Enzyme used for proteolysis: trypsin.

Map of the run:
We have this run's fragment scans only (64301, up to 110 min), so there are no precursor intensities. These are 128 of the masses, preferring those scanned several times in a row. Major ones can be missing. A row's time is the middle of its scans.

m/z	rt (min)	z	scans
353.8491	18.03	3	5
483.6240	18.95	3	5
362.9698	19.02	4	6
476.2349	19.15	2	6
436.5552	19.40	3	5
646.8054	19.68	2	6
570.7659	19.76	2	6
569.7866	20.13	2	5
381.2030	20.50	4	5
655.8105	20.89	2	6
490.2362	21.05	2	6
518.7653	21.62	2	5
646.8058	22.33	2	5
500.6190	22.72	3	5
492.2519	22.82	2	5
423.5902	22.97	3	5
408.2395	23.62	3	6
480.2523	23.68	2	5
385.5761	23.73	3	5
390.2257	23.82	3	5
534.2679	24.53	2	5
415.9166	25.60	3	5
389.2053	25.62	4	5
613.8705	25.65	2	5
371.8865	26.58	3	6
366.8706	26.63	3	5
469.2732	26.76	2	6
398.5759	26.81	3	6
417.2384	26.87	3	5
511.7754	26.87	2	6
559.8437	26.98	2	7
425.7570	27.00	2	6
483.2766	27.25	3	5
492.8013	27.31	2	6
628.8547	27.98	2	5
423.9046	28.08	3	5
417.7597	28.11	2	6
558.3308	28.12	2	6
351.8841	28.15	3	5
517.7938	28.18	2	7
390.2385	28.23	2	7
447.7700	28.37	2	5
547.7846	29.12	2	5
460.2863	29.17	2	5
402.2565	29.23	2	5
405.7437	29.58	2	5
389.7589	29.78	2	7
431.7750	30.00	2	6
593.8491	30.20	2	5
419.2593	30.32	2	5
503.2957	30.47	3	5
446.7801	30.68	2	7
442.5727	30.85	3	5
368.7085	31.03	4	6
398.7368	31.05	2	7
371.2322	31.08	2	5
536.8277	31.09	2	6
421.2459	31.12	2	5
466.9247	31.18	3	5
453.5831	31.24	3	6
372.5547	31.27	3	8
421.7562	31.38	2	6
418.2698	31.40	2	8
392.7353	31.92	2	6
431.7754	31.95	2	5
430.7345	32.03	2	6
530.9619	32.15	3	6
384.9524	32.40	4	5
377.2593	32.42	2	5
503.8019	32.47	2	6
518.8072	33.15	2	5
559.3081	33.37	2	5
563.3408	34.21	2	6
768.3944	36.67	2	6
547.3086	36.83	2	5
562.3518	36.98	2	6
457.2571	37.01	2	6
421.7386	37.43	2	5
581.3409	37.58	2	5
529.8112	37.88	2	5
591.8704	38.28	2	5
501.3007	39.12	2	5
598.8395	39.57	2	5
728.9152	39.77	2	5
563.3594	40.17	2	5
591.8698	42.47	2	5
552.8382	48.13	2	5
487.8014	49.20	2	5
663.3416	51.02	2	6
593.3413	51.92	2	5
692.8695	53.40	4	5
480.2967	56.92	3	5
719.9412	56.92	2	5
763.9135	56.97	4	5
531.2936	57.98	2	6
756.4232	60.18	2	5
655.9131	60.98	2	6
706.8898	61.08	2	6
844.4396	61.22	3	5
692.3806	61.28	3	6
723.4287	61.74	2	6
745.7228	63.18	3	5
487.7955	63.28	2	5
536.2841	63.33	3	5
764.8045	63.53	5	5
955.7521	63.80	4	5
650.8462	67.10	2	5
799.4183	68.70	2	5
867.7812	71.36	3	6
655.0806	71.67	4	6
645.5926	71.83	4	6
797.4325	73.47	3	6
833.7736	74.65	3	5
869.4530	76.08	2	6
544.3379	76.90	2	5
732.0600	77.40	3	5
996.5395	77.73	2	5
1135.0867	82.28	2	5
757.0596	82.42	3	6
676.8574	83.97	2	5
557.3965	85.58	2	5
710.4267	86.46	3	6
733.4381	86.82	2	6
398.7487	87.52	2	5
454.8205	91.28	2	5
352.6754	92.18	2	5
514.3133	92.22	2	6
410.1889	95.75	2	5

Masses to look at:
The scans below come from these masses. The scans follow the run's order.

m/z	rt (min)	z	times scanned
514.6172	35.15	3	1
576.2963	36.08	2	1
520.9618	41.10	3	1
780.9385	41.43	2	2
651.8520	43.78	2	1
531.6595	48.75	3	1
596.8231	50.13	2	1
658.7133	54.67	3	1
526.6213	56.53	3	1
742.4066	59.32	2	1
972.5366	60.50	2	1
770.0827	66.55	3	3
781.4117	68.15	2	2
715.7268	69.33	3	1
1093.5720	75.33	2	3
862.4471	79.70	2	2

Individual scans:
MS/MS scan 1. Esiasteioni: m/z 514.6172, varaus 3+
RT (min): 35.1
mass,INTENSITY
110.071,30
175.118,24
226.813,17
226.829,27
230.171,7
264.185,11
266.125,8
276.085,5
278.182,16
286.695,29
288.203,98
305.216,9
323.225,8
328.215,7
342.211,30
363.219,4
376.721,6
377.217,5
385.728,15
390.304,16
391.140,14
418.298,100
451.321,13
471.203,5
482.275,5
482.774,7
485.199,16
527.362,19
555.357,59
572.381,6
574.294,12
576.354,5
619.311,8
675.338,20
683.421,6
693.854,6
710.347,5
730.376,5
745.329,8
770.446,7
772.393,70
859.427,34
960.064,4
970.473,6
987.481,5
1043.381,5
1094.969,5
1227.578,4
Interpreted peaks: 175.118: y1 +R; 288.203: y2 +I; 574.294: y5 +GND; 675.338: y6 +T; 772.393: y7 +P; 859.427: y8 +S; 987.481: y9 +Q; 418.298: b1 +[TMTpro]-L; 555.357: b2 +H; 278.182: b2^2+; 683.421: b3 +Q; 342.211: b3^2+; 770.446: b4 +S; 385.728: b4^2+; 376.721: b4-18^2+; 377.217: b4-17^2+; 619.311: b9-17^2+; 390.304: a1; 527.362: a2; 266.125: int HQ; 485.199: int PTGND; 110.071: H immonium; 305.216: intact tag
Sequence: [TMTpro]-LHQSPTGNDIR, more likely than not, 80%; else [TMTpro]-IHQSPTGNDIR, less likely, 15%
Mass alone cannot separate the I and L versions.

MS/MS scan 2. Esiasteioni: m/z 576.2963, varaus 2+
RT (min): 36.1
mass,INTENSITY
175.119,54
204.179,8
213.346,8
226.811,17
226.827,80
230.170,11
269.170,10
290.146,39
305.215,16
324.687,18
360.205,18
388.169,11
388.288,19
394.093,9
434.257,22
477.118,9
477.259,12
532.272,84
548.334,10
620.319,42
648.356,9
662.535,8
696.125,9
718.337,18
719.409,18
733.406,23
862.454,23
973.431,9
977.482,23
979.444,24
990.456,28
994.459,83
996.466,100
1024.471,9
Interpreted peaks: 175.119: y1 +R; 290.146: y2 +D; 532.272: y4 +LE; 718.337: y6 +AD; 434.257: b1 +[TMTpro]-E; 620.319: b3 +AD; 733.406: b4 +L; 862.454: b5 +E; 977.482: b6 +D; 305.215: intact tag
Sequence: [TMTpro]-EADLEDR, more likely than not, 65%

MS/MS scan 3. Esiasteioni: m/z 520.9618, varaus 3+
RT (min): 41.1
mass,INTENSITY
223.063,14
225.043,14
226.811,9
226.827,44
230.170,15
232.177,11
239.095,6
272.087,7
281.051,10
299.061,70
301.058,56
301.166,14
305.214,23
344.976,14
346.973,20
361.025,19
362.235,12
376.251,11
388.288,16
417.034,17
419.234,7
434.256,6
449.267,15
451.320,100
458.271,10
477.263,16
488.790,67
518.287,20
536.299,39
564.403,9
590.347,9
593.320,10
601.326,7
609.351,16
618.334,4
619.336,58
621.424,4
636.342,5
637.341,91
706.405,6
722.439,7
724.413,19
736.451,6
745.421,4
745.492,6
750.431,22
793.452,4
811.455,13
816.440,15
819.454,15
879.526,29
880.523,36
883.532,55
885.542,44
Interpreted peaks: 451.320: y1 +K[TMTpro]; 724.413: y4 +SDA; 362.235: b1 +[TMTpro]-G; 449.267: b2 +S; 536.299: b3 +S; 637.341: b4 +T; 750.431: b5 +L; 706.405: y4-18; 518.287: b3-18; 619.336: b4-18; 819.454: b6-18; 609.351: a4; 722.439: a5; 305.214: intact tag
Sequence: [TMTpro]-GSSTLSSDAK[TMTpro], almost certain, 99%

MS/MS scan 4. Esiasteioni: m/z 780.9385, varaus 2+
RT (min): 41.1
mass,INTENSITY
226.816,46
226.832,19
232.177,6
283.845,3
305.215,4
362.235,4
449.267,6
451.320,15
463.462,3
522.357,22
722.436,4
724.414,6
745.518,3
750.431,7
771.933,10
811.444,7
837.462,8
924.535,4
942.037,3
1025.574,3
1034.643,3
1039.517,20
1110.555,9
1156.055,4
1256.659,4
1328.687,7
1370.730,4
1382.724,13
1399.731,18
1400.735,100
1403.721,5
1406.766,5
The same neutral mass as scan 3, in a different charge state and at about the same time. Recurring here: that scan's b1, b2, b5, y1 and y4.
Interpreted peaks: 451.320: y1 +K[TMTpro]; 522.357: y2 +A; 724.414: y4 +SD; 811.444: y5 +S; 924.535: y6 +L; 1025.574: y7 +T; 362.235: b1 +[TMTpro]-G; 449.267: b2 +S; 750.431: b5 +STL; 837.462: b6 +S; 1039.517: b8 +SD; 1110.555: b9 +A; 722.436: a5; 771.933: p-18^2+; 305.215: intact tag
Sequence: [TMTpro]-GSSTLSSDAK[TMTpro], almost certain, 99%

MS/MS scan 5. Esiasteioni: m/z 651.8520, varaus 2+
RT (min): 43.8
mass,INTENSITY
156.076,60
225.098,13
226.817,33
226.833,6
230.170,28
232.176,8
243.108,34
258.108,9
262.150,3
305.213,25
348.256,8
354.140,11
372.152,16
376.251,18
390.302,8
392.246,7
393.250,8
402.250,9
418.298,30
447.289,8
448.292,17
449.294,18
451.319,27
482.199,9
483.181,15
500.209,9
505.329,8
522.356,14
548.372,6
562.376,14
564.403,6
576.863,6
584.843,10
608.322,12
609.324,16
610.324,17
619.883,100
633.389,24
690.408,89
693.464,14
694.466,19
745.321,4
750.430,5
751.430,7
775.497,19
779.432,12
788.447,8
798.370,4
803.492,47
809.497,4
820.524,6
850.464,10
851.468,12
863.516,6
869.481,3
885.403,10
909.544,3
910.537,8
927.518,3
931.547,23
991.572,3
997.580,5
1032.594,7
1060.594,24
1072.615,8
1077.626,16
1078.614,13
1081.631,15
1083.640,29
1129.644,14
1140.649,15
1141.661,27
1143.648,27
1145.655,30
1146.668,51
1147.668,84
Interpreted peaks: 156.076: y1 +H; 243.108: y2 +S; 372.152: y3 +E; 500.209: y4 +Q; 798.370: y8; 885.403: y9 +S; 418.298: b1 +[TMTpro]-I; 505.329: b2 +S; 633.389: b4 +GA; 690.408: b5 +G; 803.492: b6 +I; 931.547: b7 +Q; 1060.594: b8 +E; 225.098: y2-18; 354.140: y3-18; 482.199: y4-18; 483.181: y4-17; 390.302: a1; 775.497: a6; 1032.594: a8; 305.213: intact tag
Sequence: [TMTpro]-ISGAGIQESH, almost certain, 99%

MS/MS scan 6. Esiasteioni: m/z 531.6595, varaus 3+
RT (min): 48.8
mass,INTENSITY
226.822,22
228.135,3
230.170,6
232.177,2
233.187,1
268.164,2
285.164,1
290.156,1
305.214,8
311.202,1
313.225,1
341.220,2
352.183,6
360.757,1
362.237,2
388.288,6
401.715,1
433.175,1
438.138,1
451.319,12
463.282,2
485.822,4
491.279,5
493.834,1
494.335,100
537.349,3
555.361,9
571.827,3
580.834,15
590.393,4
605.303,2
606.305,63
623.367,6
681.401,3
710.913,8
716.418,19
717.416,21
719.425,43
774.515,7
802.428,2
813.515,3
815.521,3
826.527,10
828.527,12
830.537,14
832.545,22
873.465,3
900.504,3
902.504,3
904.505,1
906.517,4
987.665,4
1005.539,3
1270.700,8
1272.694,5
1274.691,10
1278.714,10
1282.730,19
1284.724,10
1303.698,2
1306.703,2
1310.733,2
Interpreted peaks: 451.319: y1 +K[TMTpro]; 360.757: y3^2+ +IR; 987.665: y6 +PVA; 494.335: y6^2+; 362.237: b1 +[TMTpro]-G; 491.279: b2 +E; 606.305: b3 +D; 802.428: b5 +PV; 873.465: b6 +A; 571.827: b8^2+ +IR; 590.393: y2-17; 774.515: y4-17; 485.822: y6-17^2+; 463.282: a2; 268.164: int PVA; 537.349: int PVAIR; 305.214: intact tag
Sequence: [TMTpro]-GEDPVAIRK[TMTpro], almost certain, 98%

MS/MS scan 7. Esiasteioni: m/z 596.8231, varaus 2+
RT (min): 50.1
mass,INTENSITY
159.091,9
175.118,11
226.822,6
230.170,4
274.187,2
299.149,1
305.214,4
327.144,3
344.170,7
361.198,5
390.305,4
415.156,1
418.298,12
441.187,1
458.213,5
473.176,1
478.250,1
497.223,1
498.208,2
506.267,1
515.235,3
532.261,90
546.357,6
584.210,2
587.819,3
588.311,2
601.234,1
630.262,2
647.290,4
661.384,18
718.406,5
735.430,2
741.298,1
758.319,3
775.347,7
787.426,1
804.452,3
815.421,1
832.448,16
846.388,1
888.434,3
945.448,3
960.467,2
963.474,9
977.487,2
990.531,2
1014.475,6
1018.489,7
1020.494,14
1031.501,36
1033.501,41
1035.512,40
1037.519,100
Interpreted peaks: 175.118: y1 +R; 361.198: y2 +W; 532.261: y4 +GN; 647.290: y5 +D; 775.347: y6 +Q; 418.298: b1 +[TMTpro]-L; 546.357: b2 +Q; 661.384: b3 +D; 718.406: b4 +G; 832.448: b5 +N; 344.170: y2-17; 458.213: y3-17; 515.235: y4-17; 630.262: y5-17; 758.319: y6-17; 815.421: b5-17; 390.305: a1; 804.452: a5; 587.819: p-18^2+; 588.311: p-17^2+; 415.156: int QDGN; 473.176: int DGNW; 159.091: W immonium; 305.214: intact tag
Sequence: [TMTpro]-LQDGNWR, almost certain, 99%

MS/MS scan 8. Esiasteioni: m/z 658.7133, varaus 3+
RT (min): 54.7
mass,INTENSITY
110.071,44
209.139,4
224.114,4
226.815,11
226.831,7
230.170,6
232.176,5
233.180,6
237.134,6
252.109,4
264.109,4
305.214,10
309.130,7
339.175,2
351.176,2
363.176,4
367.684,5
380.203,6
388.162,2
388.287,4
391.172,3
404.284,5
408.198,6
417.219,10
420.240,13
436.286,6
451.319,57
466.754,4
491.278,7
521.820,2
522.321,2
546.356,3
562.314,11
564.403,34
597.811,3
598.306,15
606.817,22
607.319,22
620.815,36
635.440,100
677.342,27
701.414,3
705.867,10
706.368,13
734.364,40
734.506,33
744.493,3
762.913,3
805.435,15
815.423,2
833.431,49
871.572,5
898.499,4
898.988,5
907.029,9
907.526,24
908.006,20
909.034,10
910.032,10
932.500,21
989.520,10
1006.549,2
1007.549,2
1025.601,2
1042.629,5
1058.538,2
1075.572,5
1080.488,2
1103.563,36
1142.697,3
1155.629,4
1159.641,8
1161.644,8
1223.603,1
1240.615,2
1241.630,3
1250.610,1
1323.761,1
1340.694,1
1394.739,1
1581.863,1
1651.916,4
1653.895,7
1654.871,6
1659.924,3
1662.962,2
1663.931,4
Interpreted peaks: 451.319: y1 +K[TMTpro]; 564.403: y2 +I; 635.440: y3 +A; 734.506: y4 +V; 871.572: y5 +H; 436.286: y5^2+; 1042.629: y7 +GN; 521.820: y7^2+; 420.240: b1 +[TMTpro]-D; 491.278: b2 +A; 562.314: b3 +A; 677.342: b4 +D; 734.364: b5 +G; 833.431: b6 +V; 932.500: b7 +V; 989.520: b8 +G; 1103.563: b9 +N; 1240.615: b10 +H; 620.815: b10^2+; 705.867: b12^2+ +VA; 1025.601: y7-17; 815.423: b6-18; 1223.603: b10-17; 706.368: a5; 805.435: a6; 1075.572: a9; 209.139: int HV-28; 224.114: int NH-28; 237.134: int HV; 252.109: int NH; 309.130: int GNH; 351.176: int NHV; 408.198: int VGNH; 110.071: H immonium; 305.214: intact tag; 522.321: y7^2+ isotope
Sequence: [TMTpro]-DAADGVVGNHVAIK[TMTpro], almost certain, 99%

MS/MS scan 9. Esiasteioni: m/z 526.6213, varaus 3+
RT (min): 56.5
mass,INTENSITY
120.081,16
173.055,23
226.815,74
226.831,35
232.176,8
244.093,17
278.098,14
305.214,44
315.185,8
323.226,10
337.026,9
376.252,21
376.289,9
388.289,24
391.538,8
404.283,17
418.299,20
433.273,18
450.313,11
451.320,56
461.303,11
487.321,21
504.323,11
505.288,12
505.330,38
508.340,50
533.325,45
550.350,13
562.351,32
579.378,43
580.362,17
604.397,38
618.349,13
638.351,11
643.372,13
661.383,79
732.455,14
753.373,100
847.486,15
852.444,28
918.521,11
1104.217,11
Interpreted peaks: 451.320: y1 +K[TMTpro]; 508.340: y2 +G; 579.378: y3 +A; 376.252: b1 +[TMTpro]-A; 638.351: b3 +FD; 753.373: b4 +D; 852.444: b5 +V; 562.351: y3-17; 505.288: p-64^3+; 120.081: F immonium; 305.214: intact tag
Sequence: [TMTpro]-AFDDVM[Oxidation]AGK[TMTpro], almost certain, 99%

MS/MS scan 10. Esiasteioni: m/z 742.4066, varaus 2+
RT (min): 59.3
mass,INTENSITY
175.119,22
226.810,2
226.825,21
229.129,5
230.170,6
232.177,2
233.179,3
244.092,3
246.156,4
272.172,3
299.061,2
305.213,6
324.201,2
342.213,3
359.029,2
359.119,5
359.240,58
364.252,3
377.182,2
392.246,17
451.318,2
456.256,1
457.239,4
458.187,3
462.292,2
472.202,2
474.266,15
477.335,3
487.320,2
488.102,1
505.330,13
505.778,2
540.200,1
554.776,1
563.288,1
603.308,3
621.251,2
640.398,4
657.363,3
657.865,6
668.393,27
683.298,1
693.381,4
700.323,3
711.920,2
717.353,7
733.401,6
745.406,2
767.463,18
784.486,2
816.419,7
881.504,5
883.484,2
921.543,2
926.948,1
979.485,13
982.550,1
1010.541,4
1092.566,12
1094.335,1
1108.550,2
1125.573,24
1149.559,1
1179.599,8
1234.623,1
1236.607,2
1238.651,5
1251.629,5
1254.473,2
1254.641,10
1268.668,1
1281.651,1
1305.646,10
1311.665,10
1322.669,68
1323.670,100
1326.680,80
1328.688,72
Interpreted peaks: 175.119: y1 +R; 246.156: y2 +A; 359.240: y3 +L; 474.266: y4 +D; 603.308: y5 +E; 717.353: y6 +N; 816.419: y7 +V; 979.485: y8 +Y; 1092.566: y9 +L; 392.246: b1 +[TMTpro]-S; 505.330: b2 +L; 668.393: b3 +Y; 767.463: b4 +V; 881.504: b5 +N; 1010.541: b6 +E; 1125.573: b7 +D; 1238.651: b8 +L; 229.129: y2-17; 342.213: y3-17; 456.256: y4-18; 457.239: y4-17; 700.323: y6-17; 487.320: b2-18; 1108.550: b7-17; 364.252: a1; 477.335: a2; 640.398: a3; 982.550: a6; 733.401: p-18^2+; 359.119: int NED; 377.182: int YVN; 458.187: int VNED; 472.202: int NEDL; 305.213: intact tag
Sequence: [TMTpro]-SLYVNEDLAR, almost certain, 99%

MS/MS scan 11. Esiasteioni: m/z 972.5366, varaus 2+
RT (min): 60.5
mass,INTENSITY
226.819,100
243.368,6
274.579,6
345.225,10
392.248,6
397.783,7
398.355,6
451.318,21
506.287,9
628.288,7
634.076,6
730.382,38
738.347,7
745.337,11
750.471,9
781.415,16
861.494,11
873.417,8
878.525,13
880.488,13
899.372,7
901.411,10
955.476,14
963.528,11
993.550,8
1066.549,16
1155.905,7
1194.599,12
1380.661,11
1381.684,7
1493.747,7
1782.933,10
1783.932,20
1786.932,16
Interpreted peaks: 451.318: y1 +K[TMTpro]; 750.471: y4 +GEI; 878.525: y5 +Q; 993.550: y6 +D; 392.248: b1 +[TMTpro]-S; 506.287: b3 +GG; 781.415: b6 +GFA; 880.488: b7 +V; 1066.549: b9 +AD; 1194.599: b10 +Q; 1380.661: b12 +GE; 1493.747: b13 +I; 861.494: y5-17; 963.528: p-18^2+
Sequence: [TMTpro]-SGGGFAVADQGEIK[TMTpro], almost certain, 99%

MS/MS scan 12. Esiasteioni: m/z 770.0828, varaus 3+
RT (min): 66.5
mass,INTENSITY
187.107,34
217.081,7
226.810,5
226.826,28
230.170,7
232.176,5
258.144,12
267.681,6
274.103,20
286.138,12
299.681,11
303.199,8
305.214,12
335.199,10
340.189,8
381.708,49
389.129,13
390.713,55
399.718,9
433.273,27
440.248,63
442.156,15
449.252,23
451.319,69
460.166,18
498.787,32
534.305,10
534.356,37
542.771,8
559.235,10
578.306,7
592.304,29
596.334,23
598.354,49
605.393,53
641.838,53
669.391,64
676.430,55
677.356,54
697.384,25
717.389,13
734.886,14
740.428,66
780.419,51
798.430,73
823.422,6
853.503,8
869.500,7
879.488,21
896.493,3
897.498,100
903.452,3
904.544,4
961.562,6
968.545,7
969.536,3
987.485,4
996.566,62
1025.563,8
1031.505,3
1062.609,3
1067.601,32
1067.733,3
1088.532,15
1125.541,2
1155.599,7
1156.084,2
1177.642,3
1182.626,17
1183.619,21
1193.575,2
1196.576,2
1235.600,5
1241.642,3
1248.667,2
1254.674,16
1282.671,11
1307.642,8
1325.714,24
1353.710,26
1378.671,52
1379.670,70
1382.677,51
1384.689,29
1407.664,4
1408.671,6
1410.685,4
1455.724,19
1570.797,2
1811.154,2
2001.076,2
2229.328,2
Interpreted peaks: 451.319: y1 +K[TMTpro]; 598.354: y2 +M[Oxidation]; 299.681: y2^2+; 669.391: y3 +A; 335.199: y3^2+; 740.428: y4 +A; 968.545: y6 +DI; 1025.563: y7 +G; 1241.642: y9 +DT; 433.273: b1 +[TMTpro]-Q; 596.334: b2 +Y; 697.384: b3 +T; 798.430: b4 +T; 897.498: b5 +V; 996.566: b6 +V; 1067.601: b7 +A; 1182.626: b8 +D; 1455.724: b11 +TGD; 534.356: y2-64; 267.681: y2-64^2+; 605.393: y3-64; 303.199: y3-64^2+; 676.430: y4-64; 904.544: y6-64; 961.562: y7-64; 1062.609: y8-64; 1177.642: y9-64; 1248.667: y10-64; 780.419: b4-18; 879.488: b5-18; 869.500: a5; 274.103: int DTG; 286.138: int VAD; 389.129: int DTGD; 305.214: intact tag
Sequence: [TMTpro]-QYTTVVADTGDIAAM[Oxidation]K[TMTpro], almost certain, 99%

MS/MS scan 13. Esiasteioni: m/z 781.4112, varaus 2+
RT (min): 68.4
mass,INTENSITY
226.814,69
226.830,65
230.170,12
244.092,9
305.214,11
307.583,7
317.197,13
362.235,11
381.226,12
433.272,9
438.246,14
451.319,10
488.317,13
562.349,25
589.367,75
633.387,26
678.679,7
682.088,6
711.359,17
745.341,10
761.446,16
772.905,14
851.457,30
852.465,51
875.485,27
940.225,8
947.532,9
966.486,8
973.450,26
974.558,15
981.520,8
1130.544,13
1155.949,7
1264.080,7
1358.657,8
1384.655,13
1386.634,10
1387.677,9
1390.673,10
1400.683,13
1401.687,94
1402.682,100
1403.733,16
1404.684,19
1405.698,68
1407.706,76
Interpreted peaks: 488.317: y4; 589.367: y5 +T; 851.457: y7 +FD; 966.486: y8 +N[Deamidated]; 362.235: b1 +[TMTpro]-G; 433.272: b2 +A; 711.359: b4 +YN[Deamidated]; 973.450: b6 +FD; 772.905: p-17^2+; 305.214: intact tag
Sequence: [TMTpro]-GAYN[Deamidated]FDTVTLR, almost certain, 99%

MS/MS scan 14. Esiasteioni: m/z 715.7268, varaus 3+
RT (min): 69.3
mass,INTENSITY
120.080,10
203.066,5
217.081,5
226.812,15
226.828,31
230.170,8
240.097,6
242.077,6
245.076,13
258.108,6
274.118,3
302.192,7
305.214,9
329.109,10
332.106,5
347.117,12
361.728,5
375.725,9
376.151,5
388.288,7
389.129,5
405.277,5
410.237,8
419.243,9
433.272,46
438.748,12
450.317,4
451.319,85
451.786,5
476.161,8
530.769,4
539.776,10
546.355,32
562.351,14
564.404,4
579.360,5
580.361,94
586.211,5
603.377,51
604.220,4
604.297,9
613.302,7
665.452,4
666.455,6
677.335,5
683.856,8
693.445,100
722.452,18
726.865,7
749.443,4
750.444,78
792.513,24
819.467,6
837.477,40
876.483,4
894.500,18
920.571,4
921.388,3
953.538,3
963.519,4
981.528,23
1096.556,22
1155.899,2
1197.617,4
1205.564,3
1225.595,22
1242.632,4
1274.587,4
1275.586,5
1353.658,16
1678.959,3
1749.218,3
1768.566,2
Interpreted peaks: 451.319: y1 +K[TMTpro]; 580.361: y2 +E; 693.445: y3 +L; 792.513: y4 +V; 920.571: y5 +Q; 433.272: b1 +[TMTpro]-Q; 546.355: b2 +L; 603.377: b3 +G; 750.444: b4 +F; 837.477: b5 +S; 894.500: b6 +G; 981.528: b7 +S; 1096.556: b8 +D; 1225.595: b9 +E; 1353.658: b10 +Q; 562.351: y2-18; 451.786: y5-18^2+; 819.467: b5-18; 876.483: b6-18; 963.519: b7-18; 405.277: a1; 722.452: a4; 953.538: a7; 203.066: int SD; 217.081: int DE-28; 240.097: int EQ-18; 245.076: int DE; 258.108: int EQ; 332.106: int SDE; 347.117: int SGSD; 389.129: int GSDE; 120.080: F immonium; 305.214: intact tag
Sequence: [TMTpro]-QLGFSGSDEQVLEK[TMTpro], almost certain, 99%

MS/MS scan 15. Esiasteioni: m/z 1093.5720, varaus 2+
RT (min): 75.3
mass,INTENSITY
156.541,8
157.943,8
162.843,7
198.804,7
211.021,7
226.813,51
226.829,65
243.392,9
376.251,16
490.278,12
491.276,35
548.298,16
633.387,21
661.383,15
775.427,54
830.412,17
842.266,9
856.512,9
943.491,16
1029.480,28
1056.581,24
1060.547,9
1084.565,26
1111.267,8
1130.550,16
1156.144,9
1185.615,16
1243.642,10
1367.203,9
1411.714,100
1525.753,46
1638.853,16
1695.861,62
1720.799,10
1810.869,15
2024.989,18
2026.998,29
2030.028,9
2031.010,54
Interpreted peaks: 830.412: y9; 943.491: y10 +L; 1056.581: y11 +L; 1185.615: y12 +E; 1411.714: y14 +PE; 1525.753: y15 +N; 1638.853: y16 +I; 1695.861: y17 +G; 1810.869: y18 +D; 376.251: b1 +[TMTpro]-A; 491.276: b2 +D; 548.298: b3 +G; 661.383: b4 +I; 775.427: b5 +N; 1130.550: b8 +PEE; 1243.642: b9 +L; 633.387: a4; 1084.565: p-18^2+
Sequence: [TMTpro]-ADGINPEELLGNSSAAAPR, almost certain, 99%

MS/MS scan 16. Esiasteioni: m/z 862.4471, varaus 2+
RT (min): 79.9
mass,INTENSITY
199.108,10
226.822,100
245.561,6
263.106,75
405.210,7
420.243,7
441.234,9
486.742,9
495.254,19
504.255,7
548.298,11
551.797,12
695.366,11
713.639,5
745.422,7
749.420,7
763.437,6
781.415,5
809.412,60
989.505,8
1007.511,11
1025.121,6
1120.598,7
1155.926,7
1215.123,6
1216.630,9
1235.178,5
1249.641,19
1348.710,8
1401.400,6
Interpreted peaks: 263.106: y2 +PM[Oxidation]; 420.243: b1 +[TMTpro]-D; 548.298: b2 +Q; 695.366: b3 +F; 809.412: b4 +N; 1007.511: b6 +PT; 1120.598: b7 +I; 1249.641: b8 +E; 1348.710: b9 +V; 199.108: y2-64; 989.505: b6-18; 781.415: a4; 441.234: int PTIE
Sequence: [TMTpro]-DQFNPTIEVIPM[Oxidation], almost certain, 99%

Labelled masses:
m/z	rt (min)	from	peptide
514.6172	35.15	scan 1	[TMTpro]-LHQSPTGNDIR (I or L uncertain)
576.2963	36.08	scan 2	[TMTpro]-EADLEDR (uncertain)
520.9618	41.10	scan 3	[TMTpro]-GSSTLSSDAK[TMTpro]
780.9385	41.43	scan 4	[TMTpro]-GSSTLSSDAK[TMTpro]
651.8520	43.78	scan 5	[TMTpro]-ISGAGIQESH
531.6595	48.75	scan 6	[TMTpro]-GEDPVAIRK[TMTpro]
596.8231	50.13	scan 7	[TMTpro]-LQDGNWR
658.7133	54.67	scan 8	[TMTpro]-DAADGVVGNHVAIK[TMTpro]
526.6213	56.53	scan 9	[TMTpro]-AFDDVM[Oxidation]AGK[TMTpro]
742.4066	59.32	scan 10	[TMTpro]-SLYVNEDLAR
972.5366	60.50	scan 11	[TMTpro]-SGGGFAVADQGEIK[TMTpro]
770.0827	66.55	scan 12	[TMTpro]-QYTTVVADTGDIAAM[Oxidation]K[TMTpro]
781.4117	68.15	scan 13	[TMTpro]-GAYN[Deamidated]FDTVTLR
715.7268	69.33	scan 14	[TMTpro]-QLGFSGSDEQVLEK[TMTpro]
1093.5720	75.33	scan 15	[TMTpro]-ADGINPEELLGNSSAAAPR
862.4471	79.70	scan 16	[TMTpro]-DQFNPTIEVIPM[Oxidation]